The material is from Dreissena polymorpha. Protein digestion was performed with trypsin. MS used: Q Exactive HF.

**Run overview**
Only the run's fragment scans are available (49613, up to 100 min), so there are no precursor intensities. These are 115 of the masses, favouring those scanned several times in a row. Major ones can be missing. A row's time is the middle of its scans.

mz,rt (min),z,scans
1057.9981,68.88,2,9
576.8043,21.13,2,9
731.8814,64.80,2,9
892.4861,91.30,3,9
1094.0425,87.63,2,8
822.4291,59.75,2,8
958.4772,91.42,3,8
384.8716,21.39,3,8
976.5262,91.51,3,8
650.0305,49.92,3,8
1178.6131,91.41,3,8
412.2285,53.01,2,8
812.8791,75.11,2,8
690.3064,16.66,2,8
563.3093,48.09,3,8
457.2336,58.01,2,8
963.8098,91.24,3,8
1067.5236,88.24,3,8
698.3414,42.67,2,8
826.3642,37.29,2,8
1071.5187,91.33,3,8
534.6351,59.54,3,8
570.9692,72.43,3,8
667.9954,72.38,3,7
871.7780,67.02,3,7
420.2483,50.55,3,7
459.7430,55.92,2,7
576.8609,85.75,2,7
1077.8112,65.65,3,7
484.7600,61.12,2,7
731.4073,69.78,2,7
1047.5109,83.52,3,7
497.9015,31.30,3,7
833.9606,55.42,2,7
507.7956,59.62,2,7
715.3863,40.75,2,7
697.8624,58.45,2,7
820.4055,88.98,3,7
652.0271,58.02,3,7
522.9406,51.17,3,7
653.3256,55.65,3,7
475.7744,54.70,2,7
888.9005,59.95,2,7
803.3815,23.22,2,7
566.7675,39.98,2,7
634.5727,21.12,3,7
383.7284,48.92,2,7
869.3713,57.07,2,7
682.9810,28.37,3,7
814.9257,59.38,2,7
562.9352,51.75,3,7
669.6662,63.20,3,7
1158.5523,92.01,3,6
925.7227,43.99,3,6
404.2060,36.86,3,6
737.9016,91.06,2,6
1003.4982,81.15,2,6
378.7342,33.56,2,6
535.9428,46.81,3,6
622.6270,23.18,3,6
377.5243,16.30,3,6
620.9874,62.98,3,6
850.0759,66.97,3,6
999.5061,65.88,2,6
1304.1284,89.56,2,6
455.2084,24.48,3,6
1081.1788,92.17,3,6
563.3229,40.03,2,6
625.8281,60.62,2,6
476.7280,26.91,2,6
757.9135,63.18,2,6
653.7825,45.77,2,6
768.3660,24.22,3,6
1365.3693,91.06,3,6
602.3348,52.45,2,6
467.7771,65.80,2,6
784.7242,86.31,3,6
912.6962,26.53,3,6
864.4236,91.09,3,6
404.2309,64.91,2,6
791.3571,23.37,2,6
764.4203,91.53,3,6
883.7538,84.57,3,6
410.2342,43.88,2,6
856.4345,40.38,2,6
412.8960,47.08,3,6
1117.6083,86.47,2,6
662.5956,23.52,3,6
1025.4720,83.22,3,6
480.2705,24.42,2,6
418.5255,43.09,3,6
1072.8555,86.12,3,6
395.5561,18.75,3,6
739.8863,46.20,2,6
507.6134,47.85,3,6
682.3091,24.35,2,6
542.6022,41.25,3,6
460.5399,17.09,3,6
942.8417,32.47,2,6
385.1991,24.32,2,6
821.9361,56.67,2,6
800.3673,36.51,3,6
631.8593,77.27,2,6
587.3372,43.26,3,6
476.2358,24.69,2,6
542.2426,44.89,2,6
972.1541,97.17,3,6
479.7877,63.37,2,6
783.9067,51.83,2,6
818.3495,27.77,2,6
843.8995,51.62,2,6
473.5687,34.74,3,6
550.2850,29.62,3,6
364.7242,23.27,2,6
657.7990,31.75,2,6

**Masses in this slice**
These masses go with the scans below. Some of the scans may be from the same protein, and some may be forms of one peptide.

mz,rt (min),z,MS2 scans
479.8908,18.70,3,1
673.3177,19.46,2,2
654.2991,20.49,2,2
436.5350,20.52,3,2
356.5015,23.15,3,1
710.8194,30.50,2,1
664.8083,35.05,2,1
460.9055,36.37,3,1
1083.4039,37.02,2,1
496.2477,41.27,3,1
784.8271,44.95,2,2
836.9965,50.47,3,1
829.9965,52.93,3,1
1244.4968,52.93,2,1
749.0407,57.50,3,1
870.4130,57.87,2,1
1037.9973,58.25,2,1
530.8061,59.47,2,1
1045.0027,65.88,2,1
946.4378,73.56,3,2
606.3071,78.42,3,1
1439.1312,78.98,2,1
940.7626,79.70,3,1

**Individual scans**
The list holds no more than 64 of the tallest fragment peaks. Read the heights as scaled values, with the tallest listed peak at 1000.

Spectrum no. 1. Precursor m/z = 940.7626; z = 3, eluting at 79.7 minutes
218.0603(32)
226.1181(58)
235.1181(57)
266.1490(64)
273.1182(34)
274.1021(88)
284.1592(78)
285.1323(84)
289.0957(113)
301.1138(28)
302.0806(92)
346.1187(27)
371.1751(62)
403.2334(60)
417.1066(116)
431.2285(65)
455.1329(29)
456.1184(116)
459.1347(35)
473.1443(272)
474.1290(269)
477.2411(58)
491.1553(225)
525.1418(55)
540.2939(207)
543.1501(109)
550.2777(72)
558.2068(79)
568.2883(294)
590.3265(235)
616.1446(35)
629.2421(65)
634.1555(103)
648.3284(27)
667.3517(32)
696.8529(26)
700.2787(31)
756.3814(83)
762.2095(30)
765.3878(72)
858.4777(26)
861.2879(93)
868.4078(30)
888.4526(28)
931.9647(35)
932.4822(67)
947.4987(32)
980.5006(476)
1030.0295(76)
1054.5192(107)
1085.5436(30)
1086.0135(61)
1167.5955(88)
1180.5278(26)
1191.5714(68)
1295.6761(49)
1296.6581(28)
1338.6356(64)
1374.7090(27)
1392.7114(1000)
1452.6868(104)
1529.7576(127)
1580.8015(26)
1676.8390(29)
ID: C[Pyro-carbamidomethyl]GTDGC[Carbamidomethyl]QVPSVFHPQLSVYDISSQR
How sure: 0.70
Next best: none in contention
Protein: a variant or close relative of Uncharacterized protein (DPMN_152533, A0A9D4FJQ2), if the peptide is right
Matched peaks: int(GC[Carbamidomethyl]) (218.06), int(PQ) (226.12), int(HP) (235.12), int(VPS-H2O) (266.15), int(GTD) (274.10), int(VPS) (284.16), int(FH) (285.13), int(C[Carbamidomethyl]Q) (289.10), b3 (302.08), int(GC[Carbamidomethyl]Q) (346.12), b4 (417.11), int(PSVF) (431.23), b5-H2O (456.12), b5 (474.13), y4 (477.24), int(PSVFH) (568.29), y5 (590.33), b6-H2O (616.14), b6 (634.16), y11^2 (648.33), y12^2 (696.85), y13-H2O^2 (756.38), b7 (762.21), y13^2 (765.39), b8 (861.29), y7 (868.41), y15^2 (888.45), y16^2 (931.96), y17^2 (980.50), y18^2 (1030.03), y9 (1054.52), y19-NH3^2 (1085.54), y10 (1167.60), y11 (1295.68), y12-H2O (1374.71), y12 (1392.71), y13 (1529.76), y14 (1676.84)

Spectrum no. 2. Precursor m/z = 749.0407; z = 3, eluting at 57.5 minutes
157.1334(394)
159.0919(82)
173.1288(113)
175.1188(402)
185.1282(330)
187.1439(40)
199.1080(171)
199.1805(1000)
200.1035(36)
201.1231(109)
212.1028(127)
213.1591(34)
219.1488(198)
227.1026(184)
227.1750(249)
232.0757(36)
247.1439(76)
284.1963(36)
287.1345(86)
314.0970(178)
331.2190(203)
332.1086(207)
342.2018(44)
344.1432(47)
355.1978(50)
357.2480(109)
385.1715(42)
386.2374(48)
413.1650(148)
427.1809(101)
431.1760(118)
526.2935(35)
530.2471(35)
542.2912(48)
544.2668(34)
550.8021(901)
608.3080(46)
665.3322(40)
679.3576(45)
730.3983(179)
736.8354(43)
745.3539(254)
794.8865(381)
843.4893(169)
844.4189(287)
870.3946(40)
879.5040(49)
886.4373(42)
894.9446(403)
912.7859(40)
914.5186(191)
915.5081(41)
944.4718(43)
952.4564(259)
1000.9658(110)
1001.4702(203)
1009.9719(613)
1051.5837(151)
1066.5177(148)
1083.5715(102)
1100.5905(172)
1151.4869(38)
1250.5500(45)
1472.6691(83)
ID: IIDDTVVC[Carbamidomethyl]NDGFSLHVERR
How sure: 0.99
Next best: none in contention
Protein: Uncharacterized protein (DPMN_152533, A0A9D4FJQ2)
Matched peaks: int(TV-CO) (173.13), y1 (175.12), a2 (199.18), int(TV) (201.12), b2 (227.18), int(DDT-H2O) (314.10), y2 (331.22), int(DDT) (332.11), b3 (342.20), int(IDD) (344.14), int(DDTV) (431.18), y9-NH3^2 (542.29), y9^2 (550.80), y10^2 (608.31), y11^2 (665.33), y5-NH3 (679.36), y12-NH3^2 (736.84), y12^2 (745.35), y13^2 (794.89), y14^2 (844.42), y15-NH3^2 (886.44), y15^2 (894.94), y16^2 (952.46), y17-H2O^2 (1000.97), y17-H2O^2 13C (1001.47), y17^2 (1009.97), y18^2 (1066.52), y9-NH3 (1083.57), y9 (1100.59), y12-NH3 (1472.67)

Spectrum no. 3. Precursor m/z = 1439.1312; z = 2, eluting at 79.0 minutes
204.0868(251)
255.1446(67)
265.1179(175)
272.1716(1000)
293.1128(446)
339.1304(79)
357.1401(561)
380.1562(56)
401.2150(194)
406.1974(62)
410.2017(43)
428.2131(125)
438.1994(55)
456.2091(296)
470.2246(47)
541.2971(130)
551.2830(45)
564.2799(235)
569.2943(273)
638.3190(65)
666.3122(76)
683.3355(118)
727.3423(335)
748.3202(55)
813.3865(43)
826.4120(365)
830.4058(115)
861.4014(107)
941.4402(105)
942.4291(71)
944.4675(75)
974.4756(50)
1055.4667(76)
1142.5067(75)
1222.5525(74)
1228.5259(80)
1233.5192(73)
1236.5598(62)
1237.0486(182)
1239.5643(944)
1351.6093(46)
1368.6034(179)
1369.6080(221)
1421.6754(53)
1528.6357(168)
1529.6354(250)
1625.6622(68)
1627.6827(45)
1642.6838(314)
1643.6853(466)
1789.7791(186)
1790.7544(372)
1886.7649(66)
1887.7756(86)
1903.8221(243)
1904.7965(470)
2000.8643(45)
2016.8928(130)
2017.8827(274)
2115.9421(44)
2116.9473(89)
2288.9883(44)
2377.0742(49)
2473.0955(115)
ID: YEIPSGDVLNFNC[Carbamidomethyl]EPSNDVYYEPR
How sure: 0.99
Next best: none in contention
Protein: Uncharacterized protein (DPMN_152533, A0A9D4FJQ2)
Matched peaks: y2-NH3 (255.14), a2 (265.12), y2 (272.17), b2 (293.11), int(PSGD) (357.14), y3 (401.22), b3 (406.20), int(PSGDV) (456.21), y4 (564.28), int(PSGDVL) (569.29), y5 (727.34), y6 (826.41), b8 (861.40), y7 (941.44), b9 (974.48), y8 (1055.47), y9 (1142.51), y10-NH3 (1222.55), y21^2 (1236.56), y10 (1239.56), y11 (1368.60), y11 13C (1369.61), y12 (1528.64), y12 13C (1529.64), y13-NH3 (1625.66), y13 (1642.68), y13 13C (1643.69), y14 (1789.78), y15-NH3 (1886.76), y15-NH3 13C (1887.78), y15 (1903.82), y16 (2016.89), y16 13C (2017.88), y17 (2115.94), y17 13C (2116.95)

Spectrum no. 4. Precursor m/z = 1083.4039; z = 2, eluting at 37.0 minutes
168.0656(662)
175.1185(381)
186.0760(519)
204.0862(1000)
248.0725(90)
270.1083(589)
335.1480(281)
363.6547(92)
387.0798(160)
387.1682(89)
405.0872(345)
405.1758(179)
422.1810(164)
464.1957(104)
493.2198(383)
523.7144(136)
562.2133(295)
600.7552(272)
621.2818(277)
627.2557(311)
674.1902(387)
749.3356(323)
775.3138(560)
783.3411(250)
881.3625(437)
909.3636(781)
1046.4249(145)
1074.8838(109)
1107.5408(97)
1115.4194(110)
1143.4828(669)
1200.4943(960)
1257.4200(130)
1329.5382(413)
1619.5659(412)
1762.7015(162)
ID: C[Pyro-carbamidomethyl]TC[Carbamidomethyl]PDGYEGPHC[Carbamidomethyl]QQASC[Carbamidomethyl]R
How sure: 0.75
Next best: none in contention
Protein: Uncharacterized protein (DPMN_152533, A0A9D4FJQ2), if the peptide is right
Matched peaks: y1 (175.12), int(PDG) (270.11), y2 (335.15), b3-H2O (387.08), b3 (405.09), y3 (422.18), y4 (493.22), int(PDGYE) (562.21), y10^2 (600.76), y5 (621.28), b6 (674.19), y6 (749.34), y13^2 (775.31), y15^2 (881.36), y7 (909.36), y8 (1046.42), parent-NH3^2 (1074.88), y9 (1143.48), y10 (1200.49), b11 (1257.42), y11 (1329.54)

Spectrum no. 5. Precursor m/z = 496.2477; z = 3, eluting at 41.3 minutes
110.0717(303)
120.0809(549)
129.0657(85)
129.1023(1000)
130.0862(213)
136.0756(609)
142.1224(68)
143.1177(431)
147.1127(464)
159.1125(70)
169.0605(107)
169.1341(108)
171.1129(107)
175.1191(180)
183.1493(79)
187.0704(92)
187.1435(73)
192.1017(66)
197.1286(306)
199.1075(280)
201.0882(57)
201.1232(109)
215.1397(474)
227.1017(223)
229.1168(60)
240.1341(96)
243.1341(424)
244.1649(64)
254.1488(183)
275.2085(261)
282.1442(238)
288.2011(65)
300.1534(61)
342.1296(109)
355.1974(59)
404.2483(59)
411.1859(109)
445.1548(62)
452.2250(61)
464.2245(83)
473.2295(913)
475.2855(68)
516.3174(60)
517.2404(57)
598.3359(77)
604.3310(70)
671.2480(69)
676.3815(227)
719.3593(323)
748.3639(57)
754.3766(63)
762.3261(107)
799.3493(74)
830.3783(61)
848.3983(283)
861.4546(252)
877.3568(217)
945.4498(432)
ID: EGLELPEDEAEKK
How sure: 0.99
Next best: none in contention
Protein: Histidine kinase/HSP90-like ATPase domain-containing protein (DPMN_094843, A0A9D4L5F0)
Matched peaks: y1-H2O (129.10), y1-NH3 (130.09), y1 (147.11), b2-H2O (169.06), b2 (187.07), y2 (275.21), b3-H2O (282.14), b3 (300.15), int(PED) (342.13), y3 (404.25), b4-H2O (411.19), int(EDEA) (445.15), y8-H2O^2 (464.22), y8^2 (473.23), y4 (475.29), y5 (604.33), int(PEDEAE) (671.25), y6 (719.36), y7-H2O (830.38), y7 (848.40), y8 (945.45)

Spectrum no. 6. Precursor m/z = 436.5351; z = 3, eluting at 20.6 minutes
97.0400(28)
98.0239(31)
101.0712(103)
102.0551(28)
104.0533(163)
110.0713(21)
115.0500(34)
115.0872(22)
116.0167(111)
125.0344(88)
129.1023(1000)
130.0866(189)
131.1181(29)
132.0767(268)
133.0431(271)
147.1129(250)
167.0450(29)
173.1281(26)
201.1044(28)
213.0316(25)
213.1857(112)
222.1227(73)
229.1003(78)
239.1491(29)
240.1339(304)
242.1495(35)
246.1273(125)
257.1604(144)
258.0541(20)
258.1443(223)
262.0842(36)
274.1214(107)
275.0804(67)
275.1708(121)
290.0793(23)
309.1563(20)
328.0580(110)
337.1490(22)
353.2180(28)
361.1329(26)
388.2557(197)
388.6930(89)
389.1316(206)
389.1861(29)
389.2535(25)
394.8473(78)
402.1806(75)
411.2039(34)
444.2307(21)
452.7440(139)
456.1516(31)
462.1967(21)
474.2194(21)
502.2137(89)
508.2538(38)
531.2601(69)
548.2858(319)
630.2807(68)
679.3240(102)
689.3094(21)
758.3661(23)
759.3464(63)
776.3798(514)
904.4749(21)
ID: NC[Carbamidomethyl]EKPMC[Carbamidomethyl]LQK
How sure: 0.99
Next best: none in contention
Protein: Uncharacterized protein (DPMN_152533, A0A9D4FJQ2)
Matched peaks: immonium Q (101.07), immonium E (102.06), immonium M (104.05), y1-H2O (129.10), y1-NH3 (130.09), immonium C(cam) (133.04), y1 (147.11), y2-H2O (257.16), b2-NH3 (258.05), y2-NH3 (258.14), b2 (275.08), y2 (275.17), y3 (388.26), y6^2 (388.69), int(PMC[Carbamidomethyl]) (389.13), int(C[Carbamidomethyl]LQ) (402.18), y7-NH3^2 (444.23), y7^2 (452.74), int(PMC[Carbamidomethyl]L) (502.21), y8-H2O^2 (508.25), y4-NH3 (531.26), y4 (548.29), y5 (679.32), y6-NH3 (759.35), y6 (776.38), y7 (904.47)

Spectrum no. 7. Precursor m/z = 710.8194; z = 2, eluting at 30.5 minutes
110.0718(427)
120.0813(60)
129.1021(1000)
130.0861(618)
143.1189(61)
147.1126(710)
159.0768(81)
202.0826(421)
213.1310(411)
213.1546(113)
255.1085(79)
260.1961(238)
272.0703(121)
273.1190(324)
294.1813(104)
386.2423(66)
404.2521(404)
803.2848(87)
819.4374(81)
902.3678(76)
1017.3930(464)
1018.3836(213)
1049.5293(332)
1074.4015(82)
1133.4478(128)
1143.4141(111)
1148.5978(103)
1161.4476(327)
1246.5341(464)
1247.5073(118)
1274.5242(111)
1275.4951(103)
ID: [Gln->pyro-Glu]-QC[Carbamidomethyl]TC[Carbamidomethyl]NRVDGSLK
How sure: 0.99
Next best: none in contention
Protein: Uncharacterized protein (DPMN_152533, A0A9D4FJQ2)
Matched peaks: y1-H2O (129.10), y1-NH3 (130.09), y1 (147.11), y2 (260.20), b2 (272.07), y4-H2O (386.24), y4 (404.25), b6 (803.28), b7 (902.37), b8 (1017.39), b9 (1074.40), a10 (1133.45), b10-H2O (1143.41), b10 (1161.45), a11 (1246.53), b11 (1274.52)
Probably co-isolated: NSAVTEVQGMEKK/2 at m/z 710.86, with b2 (202.08), b3 (273.12), y7 (819.44), y9 (1049.53), y10 (1148.60)

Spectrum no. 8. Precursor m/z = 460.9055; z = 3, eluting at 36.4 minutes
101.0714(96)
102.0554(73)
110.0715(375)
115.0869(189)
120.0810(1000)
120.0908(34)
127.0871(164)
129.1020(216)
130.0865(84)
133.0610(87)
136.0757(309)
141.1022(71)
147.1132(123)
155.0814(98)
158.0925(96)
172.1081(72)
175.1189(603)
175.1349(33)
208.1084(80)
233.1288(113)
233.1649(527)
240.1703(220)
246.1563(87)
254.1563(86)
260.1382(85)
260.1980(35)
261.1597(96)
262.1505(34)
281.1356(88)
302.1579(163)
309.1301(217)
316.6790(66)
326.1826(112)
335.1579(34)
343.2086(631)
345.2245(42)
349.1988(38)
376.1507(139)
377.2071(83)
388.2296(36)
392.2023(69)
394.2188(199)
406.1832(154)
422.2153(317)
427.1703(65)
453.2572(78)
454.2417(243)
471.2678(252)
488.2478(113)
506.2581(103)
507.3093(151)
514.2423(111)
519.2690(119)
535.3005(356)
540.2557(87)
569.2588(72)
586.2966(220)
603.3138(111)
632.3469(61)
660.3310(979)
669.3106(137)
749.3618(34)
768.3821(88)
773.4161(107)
ID: GGGHILPYDQPAR
How sure: 0.99
Next best: none in contention
Protein: Carboxypeptidase (DPMN_057838, A0A9D4C0Z6)
Matched peaks: immonium Q (101.07), immonium H (110.07), immonium Y (136.08), y1-NH3 (158.09), y3^2 (172.11), y1 (175.12), y2 (246.16), a4 (281.14), b4 (309.13), b7^2 (316.68), y3-NH3 (326.18), y3 (343.21), int(PYD) (376.15), a5 (394.22), b5 (422.22), y4-H2O (453.26), y4-NH3 (454.24), y4 (471.27), b6 (535.30), y5 (586.30), b7 (632.35), y6 (749.36)

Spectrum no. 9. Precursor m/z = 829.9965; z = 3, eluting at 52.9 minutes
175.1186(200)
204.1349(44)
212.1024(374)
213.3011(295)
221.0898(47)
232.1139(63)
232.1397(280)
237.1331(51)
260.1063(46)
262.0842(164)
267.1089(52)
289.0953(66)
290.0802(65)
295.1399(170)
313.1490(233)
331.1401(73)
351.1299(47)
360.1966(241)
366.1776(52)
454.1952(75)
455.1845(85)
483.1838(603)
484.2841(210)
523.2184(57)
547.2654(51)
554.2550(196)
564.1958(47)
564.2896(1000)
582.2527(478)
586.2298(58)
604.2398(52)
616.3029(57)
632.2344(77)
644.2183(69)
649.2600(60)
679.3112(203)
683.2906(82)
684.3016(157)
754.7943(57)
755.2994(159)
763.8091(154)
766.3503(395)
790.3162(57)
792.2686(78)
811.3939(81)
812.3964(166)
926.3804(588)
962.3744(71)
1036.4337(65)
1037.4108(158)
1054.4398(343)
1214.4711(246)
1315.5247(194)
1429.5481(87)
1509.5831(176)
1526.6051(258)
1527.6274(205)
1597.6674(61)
ID: C[Carbamidomethyl]EN[Deamidated]GGLC[Carbamidomethyl]VAPNTC[Carbamidomethyl]QC[Carbamidomethyl]SDGFQGR
How sure: 0.95
Next best: none in contention
Protein: Uncharacterized protein (DPMN_152533, A0A9D4FJQ2)
Matched peaks: y1 (175.12), int(PN) (212.10), int(C[Carbamidomethyl]V-CO) (232.11), y2 (232.14), int(C[Carbamidomethyl]V) (260.11), a2 (262.08), int(C[Carbamidomethyl]Q) (289.10), b2 (290.08), int(PNT-H2O) (295.14), int(PNT) (313.15), y3 (360.20), y8-NH3^2 (455.18), y5-NH3 (547.27), y5 (564.29), a6 (604.24), b6 (632.23), y11-H2O^2 (649.26), y6 (679.31), y13-H2O^2 (754.79), y13-NH3^2 (755.30), y13^2 (763.81), y7 (766.35), y14-H2O^2 (790.32), b7 (792.27), y8 (926.38), b9 (962.37), y9-H2O (1036.43), y9-NH3 (1037.41), y9 (1054.44), y10 (1214.47), y11 (1315.52), y12 (1429.55), y13-NH3 (1509.58), y13 (1526.61), y14 (1597.67)

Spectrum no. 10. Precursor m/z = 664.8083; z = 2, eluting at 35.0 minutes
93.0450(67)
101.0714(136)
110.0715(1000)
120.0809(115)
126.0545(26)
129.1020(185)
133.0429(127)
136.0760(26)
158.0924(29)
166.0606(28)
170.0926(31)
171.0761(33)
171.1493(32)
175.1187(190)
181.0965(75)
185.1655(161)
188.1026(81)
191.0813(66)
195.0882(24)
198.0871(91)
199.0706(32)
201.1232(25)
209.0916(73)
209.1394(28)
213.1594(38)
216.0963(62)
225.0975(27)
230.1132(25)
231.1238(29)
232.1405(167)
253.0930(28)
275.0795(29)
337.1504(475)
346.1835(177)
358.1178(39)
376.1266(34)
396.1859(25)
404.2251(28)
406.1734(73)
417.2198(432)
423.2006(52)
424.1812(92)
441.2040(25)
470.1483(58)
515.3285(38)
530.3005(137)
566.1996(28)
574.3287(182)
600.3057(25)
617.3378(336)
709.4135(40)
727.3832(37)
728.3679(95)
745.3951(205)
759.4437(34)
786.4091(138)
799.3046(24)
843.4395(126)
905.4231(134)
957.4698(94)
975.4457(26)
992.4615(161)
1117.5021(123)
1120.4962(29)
ID: [Gln->pyro-Glu]-QPQSC[Carbamidomethyl]QSIANGR
How sure: 0.90
Next best: none in contention
Protein: Uncharacterized protein (DPMN_152533, A0A9D4FJQ2)
Matched peaks: immonium Q (101.07), immonium C(cam) (133.04), y1-NH3 (158.09), y1 (175.12), a2 (181.10), int(QS-CO) (188.10), b2-H2O (191.08), int(QS-H2O) (198.09), int(SI) (201.12), b2 (209.09), int(QS) (216.10), y2 (232.14), b3 (337.15), y3 (346.18), int(QSC[Carbamidomethyl]-H2O) (358.12), int(QSC[Carbamidomethyl]) (376.13), a4 (396.19), b4-H2O (406.17), y4 (417.22), b4 (424.18), y5 (530.30), b5-H2O (566.20), y6-NH3 (600.31), y6 (617.34), y7-H2O (727.38), y7-NH3 (728.37), y7 (745.40), b7 (799.30), y8 (905.42), y9 (992.46)

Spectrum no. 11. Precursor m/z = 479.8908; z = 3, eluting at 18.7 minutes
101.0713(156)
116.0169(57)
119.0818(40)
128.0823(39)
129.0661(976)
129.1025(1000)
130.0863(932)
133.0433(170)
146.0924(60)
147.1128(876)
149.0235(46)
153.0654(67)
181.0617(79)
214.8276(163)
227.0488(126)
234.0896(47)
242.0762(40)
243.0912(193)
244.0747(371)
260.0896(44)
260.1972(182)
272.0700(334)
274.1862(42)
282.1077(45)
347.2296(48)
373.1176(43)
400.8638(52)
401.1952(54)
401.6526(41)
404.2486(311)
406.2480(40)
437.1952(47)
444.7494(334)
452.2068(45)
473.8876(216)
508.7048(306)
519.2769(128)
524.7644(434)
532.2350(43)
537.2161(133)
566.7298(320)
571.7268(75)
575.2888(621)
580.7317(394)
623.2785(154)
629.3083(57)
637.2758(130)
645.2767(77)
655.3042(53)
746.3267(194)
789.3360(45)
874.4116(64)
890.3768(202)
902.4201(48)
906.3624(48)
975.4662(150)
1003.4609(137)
Compared with scan 7, this peptide measures about 17.03 Da heavier. The peaks in common include scan 7's y1, y2 and y4.
ID: QC[Carbamidomethyl]TC[Carbamidomethyl]NRVDGSLK
How sure: 0.99
Next best: none in contention
Protein: Uncharacterized protein (DPMN_152533, A0A9D4FJQ2)
Matched peaks: a1 (101.07), y1-H2O (129.10), y1-NH3 (130.09), immonium C(cam) (133.04), y1 (147.11), int(DGS-H2O) (242.08), int(DGS) (260.09), y2 (260.20), b2-NH3 (272.07), y3 (347.23), b3-NH3 (373.12), y4 (404.25), y8^2 (444.75), parent-H2O^3 (473.89), b8-H2O^2 (508.70), y5 (519.28), y9^2 (524.76), b9-H2O^2 (537.22), y10^2 (575.29), b10-H2O^2 (580.73), b11-H2O^2 (637.28), y11^2 (655.30)

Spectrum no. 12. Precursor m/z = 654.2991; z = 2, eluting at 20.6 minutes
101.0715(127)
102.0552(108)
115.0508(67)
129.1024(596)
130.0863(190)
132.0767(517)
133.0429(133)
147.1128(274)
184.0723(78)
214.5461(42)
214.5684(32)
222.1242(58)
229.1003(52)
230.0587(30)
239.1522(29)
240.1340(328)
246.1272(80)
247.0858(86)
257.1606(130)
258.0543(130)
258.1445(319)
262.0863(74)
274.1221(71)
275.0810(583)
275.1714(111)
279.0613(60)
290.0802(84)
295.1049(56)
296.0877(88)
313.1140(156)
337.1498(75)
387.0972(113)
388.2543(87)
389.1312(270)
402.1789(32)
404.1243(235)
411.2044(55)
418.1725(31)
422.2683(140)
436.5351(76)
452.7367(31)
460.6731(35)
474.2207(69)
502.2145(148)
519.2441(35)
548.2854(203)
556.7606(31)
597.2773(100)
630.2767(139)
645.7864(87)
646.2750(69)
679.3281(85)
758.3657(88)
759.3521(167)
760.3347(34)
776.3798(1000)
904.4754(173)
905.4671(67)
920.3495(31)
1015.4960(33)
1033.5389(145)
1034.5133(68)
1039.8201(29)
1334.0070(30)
The same neutral mass as scan 6, in a different charge state and at about the same time. Recurring here: that scan's y1, y2, y3, y4, y5, y6, y7 and y7^2.
ID: NC[Carbamidomethyl]EKPMC[Carbamidomethyl]LQK
How sure: 0.99
Next best: none in contention
Protein: Uncharacterized protein (DPMN_152533, A0A9D4FJQ2)
Matched peaks: immonium Q (101.07), immonium E (102.06), y1-H2O (129.10), y1-NH3 (130.09), immonium C(cam) (133.04), y1 (147.11), int(PM) (229.10), int(C[Carbamidomethyl]L-CO) (246.13), a2 (247.09), y2-H2O (257.16), b2-NH3 (258.05), y2-NH3 (258.14), int(C[Carbamidomethyl]E-CO) (262.09), int(C[Carbamidomethyl]L) (274.12), b2 (275.08), y2 (275.17), int(C[Carbamidomethyl]E) (290.08), b3-NH3 (387.10), y3 (388.25), int(PMC[Carbamidomethyl]) (389.13), int(C[Carbamidomethyl]LQ) (402.18), b3 (404.12), int(C[Carbamidomethyl]EK) (418.17), y7^2 (452.74), b7^2 (460.67), int(PMC[Carbamidomethyl]L) (502.21), y4 (548.29), y9^2 (597.28), int(PMC[Carbamidomethyl]LQ) (630.28), parent-NH3^2 (645.79), y5 (679.33), y6-NH3 (759.35), y6 (776.38), y7 (904.48), b7 (920.35)

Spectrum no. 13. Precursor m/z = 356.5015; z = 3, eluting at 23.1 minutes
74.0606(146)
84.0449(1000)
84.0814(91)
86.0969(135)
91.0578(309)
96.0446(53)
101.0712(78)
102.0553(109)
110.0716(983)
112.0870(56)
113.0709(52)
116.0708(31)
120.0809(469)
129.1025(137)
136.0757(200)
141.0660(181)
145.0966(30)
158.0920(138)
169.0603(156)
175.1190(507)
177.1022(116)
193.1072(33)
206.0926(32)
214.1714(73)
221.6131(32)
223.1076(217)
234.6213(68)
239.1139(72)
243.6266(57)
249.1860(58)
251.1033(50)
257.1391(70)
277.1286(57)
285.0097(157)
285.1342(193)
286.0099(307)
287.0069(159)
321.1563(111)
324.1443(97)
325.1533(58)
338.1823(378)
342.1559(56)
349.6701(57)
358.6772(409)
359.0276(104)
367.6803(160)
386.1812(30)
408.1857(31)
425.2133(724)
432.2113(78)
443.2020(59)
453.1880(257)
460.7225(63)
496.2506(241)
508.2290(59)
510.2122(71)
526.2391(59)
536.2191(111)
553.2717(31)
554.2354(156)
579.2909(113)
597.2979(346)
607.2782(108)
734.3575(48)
ID: EGFHTASYR
How sure: 0.99
Next best: none in contention
Protein: Uncharacterized protein (DPMN_152533, A0A9D4FJQ2)
Matched peaks: immonium T (74.06), immonium E-H2O (84.04), a1 (102.06), immonium H (110.07), immonium R-NH3 (112.09), immonium F (120.08), immonium Y (136.08), y1-NH3 (158.09), b2-H2O (169.06), y1 (175.12), int(SY-CO) (223.11), int(HT) (239.11), int(SY) (251.10), int(FH-CO) (257.14), int(FH) (285.13), y2-NH3 (321.16), y2 (338.18), int(GFH) (342.16), y6-H2O^2 (358.68), y6^2 (367.68), int(FHT) (386.18), y3-NH3 (408.19), y3 (425.21), y7-H2O^2 (432.21), int(GFHT) (443.20), b4-H2O (453.19), y8-H2O^2 (460.72), y4 (496.25), b5-H2O (554.24), y5-H2O (579.29), y5 (597.30), y6 (734.36)

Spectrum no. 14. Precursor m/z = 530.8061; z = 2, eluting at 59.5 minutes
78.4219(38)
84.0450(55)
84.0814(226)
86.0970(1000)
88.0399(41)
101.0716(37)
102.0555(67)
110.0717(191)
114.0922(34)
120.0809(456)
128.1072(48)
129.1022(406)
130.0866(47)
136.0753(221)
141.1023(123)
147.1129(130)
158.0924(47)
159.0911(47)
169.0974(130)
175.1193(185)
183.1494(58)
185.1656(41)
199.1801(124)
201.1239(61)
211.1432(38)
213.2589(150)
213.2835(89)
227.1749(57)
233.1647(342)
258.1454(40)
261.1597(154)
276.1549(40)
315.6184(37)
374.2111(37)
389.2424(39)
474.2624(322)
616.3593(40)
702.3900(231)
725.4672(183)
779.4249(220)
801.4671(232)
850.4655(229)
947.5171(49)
ID: LPAYNILEK
How sure: 0.99
Next best: none in contention
Protein: COP9 signalosome complex subunit 4 (DPMN_027047, A0A9D4LSC8)
Matched peaks: immonium E-H2O (84.05), immonium K-NH3 (84.08), immonium L/I (86.10), immonium E (102.06), y1-H2O (129.10), y1-NH3 (130.09), immonium Y (136.08), y1 (147.11), a2 (183.15), b2 (211.14), y2-H2O (258.15), y2 (276.15), y3 (389.24), y8^2 (474.26), y5 (616.36), y6 (779.42), y7 (850.47), y8 (947.52)

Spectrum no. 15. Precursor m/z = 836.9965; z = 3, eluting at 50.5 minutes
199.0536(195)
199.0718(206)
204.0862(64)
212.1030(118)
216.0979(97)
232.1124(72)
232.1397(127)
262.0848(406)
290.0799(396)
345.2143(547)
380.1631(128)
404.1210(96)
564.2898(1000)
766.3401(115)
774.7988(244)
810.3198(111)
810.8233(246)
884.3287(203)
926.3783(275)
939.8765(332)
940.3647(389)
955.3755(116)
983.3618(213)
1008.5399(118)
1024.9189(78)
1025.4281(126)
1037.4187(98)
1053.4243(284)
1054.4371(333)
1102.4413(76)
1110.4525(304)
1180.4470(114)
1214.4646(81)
ID: unknown

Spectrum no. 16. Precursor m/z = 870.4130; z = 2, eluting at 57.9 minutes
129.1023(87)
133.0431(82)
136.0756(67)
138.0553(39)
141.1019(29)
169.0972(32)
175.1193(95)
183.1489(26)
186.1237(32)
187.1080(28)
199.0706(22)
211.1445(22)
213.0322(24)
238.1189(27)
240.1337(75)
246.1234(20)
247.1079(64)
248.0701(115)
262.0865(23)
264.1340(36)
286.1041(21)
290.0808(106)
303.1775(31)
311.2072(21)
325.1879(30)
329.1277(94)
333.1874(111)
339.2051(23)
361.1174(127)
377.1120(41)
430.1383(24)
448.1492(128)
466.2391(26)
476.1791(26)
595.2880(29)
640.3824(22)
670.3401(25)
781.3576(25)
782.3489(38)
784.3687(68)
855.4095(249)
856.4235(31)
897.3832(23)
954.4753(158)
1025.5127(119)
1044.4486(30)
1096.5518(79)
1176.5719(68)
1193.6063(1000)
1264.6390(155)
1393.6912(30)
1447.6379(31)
ID: VSC[Carbamidomethyl]EAPAAVANGFYAGR
How sure: 0.75
Next best: none in contention
Matched peaks: immonium C(cam) (133.04), immonium Y (136.08), b2-H2O (169.10), y1 (175.12), b2 (187.11), int(APA) (240.13), int(SC[Carbamidomethyl]) (248.07), int(C[Carbamidomethyl]E-CO) (262.09), int(C[Carbamidomethyl]E) (290.08), y3 (303.18), b3-H2O (329.13), int(PAAV) (339.21), int(C[Carbamidomethyl]EA) (361.12), int(SC[Carbamidomethyl]E) (377.11), int(SC[Carbamidomethyl]EA) (448.15), y4 (466.24), b4 (476.18), y6 (670.34), y7 (784.37), y8 (855.41), y9 (954.48), y10 (1025.51), y11 (1096.55), y12-NH3 (1176.57), y12 (1193.61), y13 (1264.64), y14 (1393.69)

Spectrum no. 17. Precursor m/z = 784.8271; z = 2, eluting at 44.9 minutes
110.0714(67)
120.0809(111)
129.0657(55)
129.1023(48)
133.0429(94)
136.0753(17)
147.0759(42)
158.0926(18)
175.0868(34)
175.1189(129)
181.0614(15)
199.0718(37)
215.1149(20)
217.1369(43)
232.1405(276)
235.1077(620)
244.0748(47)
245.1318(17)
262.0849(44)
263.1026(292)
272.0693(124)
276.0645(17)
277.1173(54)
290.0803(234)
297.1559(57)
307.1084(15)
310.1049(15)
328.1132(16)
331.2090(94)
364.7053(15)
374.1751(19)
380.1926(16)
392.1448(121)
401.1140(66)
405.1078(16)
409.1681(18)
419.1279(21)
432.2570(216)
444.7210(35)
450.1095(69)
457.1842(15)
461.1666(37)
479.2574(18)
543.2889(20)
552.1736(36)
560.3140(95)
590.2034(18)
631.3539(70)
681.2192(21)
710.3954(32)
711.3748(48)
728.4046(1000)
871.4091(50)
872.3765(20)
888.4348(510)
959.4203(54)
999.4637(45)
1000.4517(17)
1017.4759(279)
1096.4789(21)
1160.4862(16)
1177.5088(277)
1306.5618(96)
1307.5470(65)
ID: DFEC[Carbamidomethyl]EC[Carbamidomethyl]PAQTVGR
How sure: 0.99
Next best: none in contention
Protein: Uncharacterized protein (DPMN_152533, A0A9D4FJQ2)
Matched peaks: immonium F (120.08), immonium C(cam) (133.04), y1-NH3 (158.09), y1 (175.12), y2-NH3 (215.11), y2 (232.14), a2 (235.11), int(EC[Carbamidomethyl]-CO) (262.08), b2 (263.10), int(EC[Carbamidomethyl]-H2O) (272.07), int(FE) (277.12), int(EC[Carbamidomethyl]) (290.08), int(PAQ) (297.16), y3 (331.21), y7^2 (364.71), b3 (392.14), y4 (432.26), y8^2 (444.72), int(C[Carbamidomethyl]EC[Carbamidomethyl]) (450.11), int(C[Carbamidomethyl]PAQ) (457.18), y5-NH3 (543.29), b4 (552.17), y5 (560.31), y6 (631.35), b5 (681.22), y7-H2O (710.40), y7-NH3 (711.37), y7 (728.40), y8-NH3 (871.41), y8 (888.43), y9-H2O (999.46), y9-NH3 (1000.45), y9 (1017.48), y10-NH3 (1160.49), y10 (1177.51), y11 (1306.56)

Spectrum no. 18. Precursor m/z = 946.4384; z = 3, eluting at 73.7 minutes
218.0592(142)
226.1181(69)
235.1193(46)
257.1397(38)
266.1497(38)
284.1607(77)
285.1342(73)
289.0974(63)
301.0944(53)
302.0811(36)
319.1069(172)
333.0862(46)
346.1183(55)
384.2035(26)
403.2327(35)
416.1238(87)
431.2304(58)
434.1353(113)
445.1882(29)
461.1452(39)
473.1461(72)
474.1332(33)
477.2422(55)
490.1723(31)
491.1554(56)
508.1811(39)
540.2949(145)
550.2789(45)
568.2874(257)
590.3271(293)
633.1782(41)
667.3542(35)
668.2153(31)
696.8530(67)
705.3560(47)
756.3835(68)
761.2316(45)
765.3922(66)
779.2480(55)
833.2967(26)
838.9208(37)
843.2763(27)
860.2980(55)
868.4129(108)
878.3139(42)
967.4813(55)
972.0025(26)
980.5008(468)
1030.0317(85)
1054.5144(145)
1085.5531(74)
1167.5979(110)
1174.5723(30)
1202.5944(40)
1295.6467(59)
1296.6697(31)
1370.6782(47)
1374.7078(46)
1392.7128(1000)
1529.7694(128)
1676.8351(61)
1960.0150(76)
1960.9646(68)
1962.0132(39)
ID: C[Carbamidomethyl]GTDGC[Carbamidomethyl]QVPSVFHPQLSVYDISSQR
How sure: 0.99
Next best: none in contention
Protein: a variant or close relative of Uncharacterized protein (DPMN_152533, A0A9D4FJQ2)
Matched peaks: b2 (218.06), int(PQ) (226.12), int(HP) (235.12), int(FH-CO) (257.14), int(VPS-H2O) (266.15), int(VPS) (284.16), int(FH) (285.13), int(C[Carbamidomethyl]Q) (289.10), b3-H2O (301.09), b3 (319.11), int(DGC[Carbamidomethyl]) (333.09), int(GC[Carbamidomethyl]Q) (346.12), int(VFH) (384.20), b4-H2O (416.12), int(PSVF) (431.23), b4 (434.14), int(GC[Carbamidomethyl]QV) (445.19), int(DGC[Carbamidomethyl]Q) (461.15), b5-H2O (473.15), y4 (477.24), b5 (491.16), int(PSVFH) (568.29), y5 (590.33), b6-H2O (633.18), y12^2 (696.85), y6 (705.36), y13-H2O^2 (756.38), b7-H2O (761.23), y13^2 (765.39), b7 (779.25), y14^2 (838.92), b8-H2O (860.30), y7 (868.41), b8 (878.31), y8 (967.48), y17^2 (980.50), y18^2 (1030.03), y9 (1054.51), y19-NH3^2 (1085.55), y10 (1167.60), y21^2 (1202.59), y11 (1295.65), y12-H2O (1374.71), y12 (1392.71), y13 (1529.77), y14 (1676.84), y17 (1960.02)

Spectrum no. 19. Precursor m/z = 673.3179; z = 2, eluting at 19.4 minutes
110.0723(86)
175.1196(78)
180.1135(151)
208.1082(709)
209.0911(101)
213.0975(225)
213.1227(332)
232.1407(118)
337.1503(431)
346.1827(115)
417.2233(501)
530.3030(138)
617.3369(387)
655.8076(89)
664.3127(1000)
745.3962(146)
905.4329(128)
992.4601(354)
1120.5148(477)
Relative to scan 10, this peptide measures about 17.02 Da heavier. Recurring here: scan 10's y2, y3, y4, y5, y6, y7, y8 and y9.
ID: QPQSC[Carbamidomethyl]QSIANGR
How sure: 0.99
Next best: none in contention
Protein: Uncharacterized protein (DPMN_152533, A0A9D4FJQ2)
Matched peaks: y1 (175.12), b2-H2O (208.11), b2-NH3 (209.09), y2 (232.14), b3-NH3 (337.15), y3 (346.18), y4 (417.22), y5 (530.30), y6 (617.34), parent-H2O^2 (664.31), y7 (745.40), y8 (905.43), y9 (992.46), y10 (1120.51)

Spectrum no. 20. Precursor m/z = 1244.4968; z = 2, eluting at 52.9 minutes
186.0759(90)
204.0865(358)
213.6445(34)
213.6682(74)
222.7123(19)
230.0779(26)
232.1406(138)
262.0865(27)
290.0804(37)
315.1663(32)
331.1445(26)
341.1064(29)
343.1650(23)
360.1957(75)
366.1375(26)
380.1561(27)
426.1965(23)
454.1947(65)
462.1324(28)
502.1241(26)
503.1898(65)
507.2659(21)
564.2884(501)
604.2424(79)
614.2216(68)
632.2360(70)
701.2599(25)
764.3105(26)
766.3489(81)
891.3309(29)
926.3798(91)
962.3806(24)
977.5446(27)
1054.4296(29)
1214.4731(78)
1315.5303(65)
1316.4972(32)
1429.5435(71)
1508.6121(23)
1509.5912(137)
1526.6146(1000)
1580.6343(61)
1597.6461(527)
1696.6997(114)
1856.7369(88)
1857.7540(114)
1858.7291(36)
Same neutral mass as scan 9, at another charge and at about the same time. Recurring here: that scan's y7, y8, y9, y10, y11, y12, y13 and y14.
ID: C[Carbamidomethyl]EN[Deamidated]GGLC[Carbamidomethyl]VAPNTC[Carbamidomethyl]QC[Carbamidomethyl]SDGFQGR
How sure: 0.95
Next best: none in contention
Protein: Uncharacterized protein (DPMN_152533, A0A9D4FJQ2)
Matched peaks: int(N[Deamidated]GG) (230.08), y2 (232.14), a2 (262.09), b2 (290.08), int(GLC[Carbamidomethyl]) (331.14), y3 (360.20), b4 (462.13), b5-NH3 (502.12), y4 (507.27), y5 (564.29), a6 (604.24), b6-H2O (614.22), b6 (632.24), y7 (766.35), b8 (891.33), y8 (926.38), b9 (962.38), y9 (1054.43), y10 (1214.47), y11 (1315.53), y12 (1429.54), y13-H2O (1508.61), y13-NH3 (1509.59), y13 (1526.61), y14-NH3 (1580.63), y14 (1597.65), y15 (1696.70), y16 (1856.74), y16 13C (1857.75)

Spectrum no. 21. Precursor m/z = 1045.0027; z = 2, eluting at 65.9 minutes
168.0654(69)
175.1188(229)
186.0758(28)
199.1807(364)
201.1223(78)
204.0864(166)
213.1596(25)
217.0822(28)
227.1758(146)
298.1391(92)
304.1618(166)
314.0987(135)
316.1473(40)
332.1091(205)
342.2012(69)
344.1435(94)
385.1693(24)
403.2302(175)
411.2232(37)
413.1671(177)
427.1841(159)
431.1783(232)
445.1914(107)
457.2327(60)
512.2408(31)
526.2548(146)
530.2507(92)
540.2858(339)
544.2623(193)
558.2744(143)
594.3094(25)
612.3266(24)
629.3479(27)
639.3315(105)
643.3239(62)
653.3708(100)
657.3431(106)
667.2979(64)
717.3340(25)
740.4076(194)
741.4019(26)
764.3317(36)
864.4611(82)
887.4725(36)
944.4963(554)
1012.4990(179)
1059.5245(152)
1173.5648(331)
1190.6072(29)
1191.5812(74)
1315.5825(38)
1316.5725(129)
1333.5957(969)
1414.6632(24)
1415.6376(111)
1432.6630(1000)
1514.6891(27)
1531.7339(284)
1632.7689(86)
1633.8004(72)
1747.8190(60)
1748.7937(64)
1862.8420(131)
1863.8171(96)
Against scan 2, this peptide measures about 156.11 Da lighter. The peaks in common include that scan's b2, b3 and y1. Moved by the same mass, divided by the ion's charge: that scan's y9 to 944.50 (y8 here), y12^2 to 667.30 (y11^2 here).
ID: IIDDTVVC[Carbamidomethyl]NDGFSLHVER
How sure: 0.99
Next best: none in contention
Protein: Uncharacterized protein (DPMN_152533, A0A9D4FJQ2)
Matched peaks: y1 (175.12), a2 (199.18), int(TV) (201.12), int(DT) (217.08), b2 (227.18), y2 (304.16), int(DDT-H2O) (314.10), int(DDT) (332.11), b3 (342.20), int(IDD) (344.14), y3 (403.23), int(DDTV) (431.18), int(IDDT) (445.19), b4 (457.23), y4 (540.29), b5 (558.27), a6 (629.35), b6-H2O (639.33), y5 (653.37), b6 (657.34), y11^2 (667.30), y6 (740.41), y7 (887.47), y8 (944.50), y9 (1059.52), y10 (1173.56), y11-H2O (1315.58), y11-NH3 (1316.57), y11 (1333.60), y12-H2O (1414.66), y12-NH3 (1415.64), y12 (1432.66), y13-NH3 (1514.69), y13 (1531.73), y14 (1632.77), y15 (1747.82), y16 (1862.84)

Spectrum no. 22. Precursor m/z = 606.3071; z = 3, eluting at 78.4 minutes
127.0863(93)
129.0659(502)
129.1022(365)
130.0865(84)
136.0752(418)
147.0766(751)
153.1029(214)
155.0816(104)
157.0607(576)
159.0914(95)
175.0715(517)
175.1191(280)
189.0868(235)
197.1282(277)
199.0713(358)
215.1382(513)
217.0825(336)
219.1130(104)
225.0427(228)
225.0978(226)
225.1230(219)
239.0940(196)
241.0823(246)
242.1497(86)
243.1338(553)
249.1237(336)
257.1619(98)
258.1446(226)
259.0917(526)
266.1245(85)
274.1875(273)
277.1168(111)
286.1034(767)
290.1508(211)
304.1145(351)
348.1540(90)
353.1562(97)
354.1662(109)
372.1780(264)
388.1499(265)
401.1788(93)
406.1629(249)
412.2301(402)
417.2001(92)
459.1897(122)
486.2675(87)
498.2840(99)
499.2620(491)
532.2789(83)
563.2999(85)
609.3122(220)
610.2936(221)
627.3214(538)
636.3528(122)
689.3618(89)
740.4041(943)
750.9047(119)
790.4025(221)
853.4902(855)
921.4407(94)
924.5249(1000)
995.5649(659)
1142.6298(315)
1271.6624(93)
ID: SSELEEFAALLQSHQK
How sure: 0.99
Next best: none in contention
Protein: COP9 signalosome complex subunit 4 (DPMN_027047, A0A9D4LSC8)
Matched peaks: y1-H2O (129.10), y1-NH3 (130.09), a2 (147.08), b2-H2O (157.06), b2 (175.07), int(SE-CO) (189.09), int(SE-H2O) (199.07), int(EL-CO) (215.14), int(SE) (217.08), int(FA) (219.11), int(SH) (225.10), int(EL-H2O) (225.12), int(EE-H2O) (241.08), int(LQ) (242.15), int(EL) (243.13), int(EF-CO) (249.12), y2-H2O (257.16), y2-NH3 (258.14), int(EE) (259.09), int(HQ) (266.12), int(EF) (277.12), b3-H2O (286.10), int(FAA) (290.15), b3 (304.11), int(EFA) (348.15), int(QSH) (353.16), int(ELE-H2O) (354.17), int(ELE) (372.18), int(EEF-H2O) (388.15), int(EEF) (406.16), y3 (412.23), b4 (417.20), y9^2 (498.28), y4 (499.26), y10-NH3^2 (563.30), y5-H2O (609.31), y5-NH3 (610.29), y5 (627.32), y6 (740.40), y7 (853.49), y8 (924.52), y9 (995.56), y10 (1142.63), y11 (1271.66)

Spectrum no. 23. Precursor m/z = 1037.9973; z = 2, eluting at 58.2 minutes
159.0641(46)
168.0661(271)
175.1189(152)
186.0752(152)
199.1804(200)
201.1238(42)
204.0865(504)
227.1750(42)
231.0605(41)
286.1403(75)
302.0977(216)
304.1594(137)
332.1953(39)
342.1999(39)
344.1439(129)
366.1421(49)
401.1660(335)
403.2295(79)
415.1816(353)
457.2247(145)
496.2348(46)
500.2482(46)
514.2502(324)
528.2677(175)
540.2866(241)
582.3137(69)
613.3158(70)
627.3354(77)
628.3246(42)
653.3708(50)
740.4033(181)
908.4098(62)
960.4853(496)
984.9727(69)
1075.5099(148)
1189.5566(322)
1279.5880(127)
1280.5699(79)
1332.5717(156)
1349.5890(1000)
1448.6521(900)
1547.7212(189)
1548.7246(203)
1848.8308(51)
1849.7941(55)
ID: IIDDAVVC[Carbamidomethyl]NDGYSLHVER
How sure: 0.99
Next best: none in contention
Protein: a variant or close relative of Uncharacterized protein (DPMN_152533, A0A9D4FJQ2)
Matched peaks: y1 (175.12), a2 (199.18), int(SL) (201.12), b2 (227.18), int(DD) (231.06), int(DAV) (286.14), int(DDA) (302.10), y2 (304.16), b3 (342.20), int(IDD) (344.14), int(DDAV) (401.17), y3 (403.23), int(IDDA) (415.18), b4 (457.22), b5 (528.27), y4 (540.29), b6 (627.34), y5 (653.37), y6 (740.40), y8 (960.49), y9 (1075.51), y10 (1189.56), y11-NH3 (1332.57), y11 (1349.59), y12 (1448.65), y13 (1547.72), y13 13C (1548.72), y16 (1848.83)

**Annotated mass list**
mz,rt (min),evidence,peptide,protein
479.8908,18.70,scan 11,QC[Carbamidomethyl]TC[Carbamidomethyl]NRVDGSLK,Uncharacterized protein (A0A9D4FJQ2)
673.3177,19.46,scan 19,QPQSC[Carbamidomethyl]QSIANGR,Uncharacterized protein (A0A9D4FJQ2)
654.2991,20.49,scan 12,NC[Carbamidomethyl]EKPMC[Carbamidomethyl]LQK,Uncharacterized protein (A0A9D4FJQ2)
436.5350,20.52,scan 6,NC[Carbamidomethyl]EKPMC[Carbamidomethyl]LQK,Uncharacterized protein (A0A9D4FJQ2)
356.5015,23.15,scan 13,EGFHTASYR,Uncharacterized protein (A0A9D4FJQ2)
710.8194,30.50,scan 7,[Gln->pyro-Glu]-QC[Carbamidomethyl]TC[Carbamidomethyl]NRVDGSLK,Uncharacterized protein (A0A9D4FJQ2)
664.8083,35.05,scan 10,[Gln->pyro-Glu]-QPQSC[Carbamidomethyl]QSIANGR,Uncharacterized protein (A0A9D4FJQ2)
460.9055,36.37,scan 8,GGGHILPYDQPAR,Carboxypeptidase (A0A9D4C0Z6)
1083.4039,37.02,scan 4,C[Pyro-carbamidomethyl]TC[Carbamidomethyl]PDGYEGPHC[Carbamidomethyl]QQASC[Carbamidomethyl]R (uncertain),"Uncharacterized protein (A0A9D4FJQ2), if the peptide is right"
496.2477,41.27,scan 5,EGLELPEDEAEKK,Histidine kinase/HSP90-like ATPase domain-containing protein (A0A9D4L5F0)
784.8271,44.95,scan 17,DFEC[Carbamidomethyl]EC[Carbamidomethyl]PAQTVGR,Uncharacterized protein (A0A9D4FJQ2)
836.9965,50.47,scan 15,unlabelled,-
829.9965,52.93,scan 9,C[Carbamidomethyl]EN[Deamidated]GGLC[Carbamidomethyl]VAPNTC[Carbamidomethyl]QC[Carbamidomethyl]SDGFQGR,Uncharacterized protein (A0A9D4FJQ2)
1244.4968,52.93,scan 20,C[Carbamidomethyl]EN[Deamidated]GGLC[Carbamidomethyl]VAPNTC[Carbamidomethyl]QC[Carbamidomethyl]SDGFQGR,Uncharacterized protein (A0A9D4FJQ2)
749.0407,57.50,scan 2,IIDDTVVC[Carbamidomethyl]NDGFSLHVERR,Uncharacterized protein (A0A9D4FJQ2)
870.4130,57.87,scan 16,VSC[Carbamidomethyl]EAPAAVANGFYAGR (uncertain),-
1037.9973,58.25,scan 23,IIDDAVVC[Carbamidomethyl]NDGYSLHVER,a variant or close relative of Uncharacterized protein (A0A9D4FJQ2)
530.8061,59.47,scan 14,LPAYNILEK,COP9 signalosome complex subunit 4 (A0A9D4LSC8)
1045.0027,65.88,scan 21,IIDDTVVC[Carbamidomethyl]NDGFSLHVER,Uncharacterized protein (A0A9D4FJQ2)
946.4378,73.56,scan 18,C[Carbamidomethyl]GTDGC[Carbamidomethyl]QVPSVFHPQLSVYDISSQR,a variant or close relative of Uncharacterized protein (A0A9D4FJQ2)
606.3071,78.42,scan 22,SSELEEFAALLQSHQK,COP9 signalosome complex subunit 4 (A0A9D4LSC8)
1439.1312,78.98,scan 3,YEIPSGDVLNFNC[Carbamidomethyl]EPSNDVYYEPR,Uncharacterized protein (A0A9D4FJQ2)
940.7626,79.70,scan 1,C[Pyro-carbamidomethyl]GTDGC[Carbamidomethyl]QVPSVFHPQLSVYDISSQR (uncertain),"a variant or close relative of Uncharacterized protein (A0A9D4FJQ2), if the peptide is right"

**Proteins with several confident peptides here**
- Scans 2, 3, 6, 7, 9, 10, 11, 12, 13, 17, 18, 19, 20, 21 and 23: 11 peptides of Uncharacterized protein (DPMN_152533, A0A9D4FJQ2) or of its close relatives. Scans 1 and 4 may belong here too.
- Scans 14 and 22: 2 peptides of COP9 signalosome complex subunit 4 (DPMN_027047, A0A9D4LSC8). These scans cover residues 258-266 and 275-290 of its 407 residues.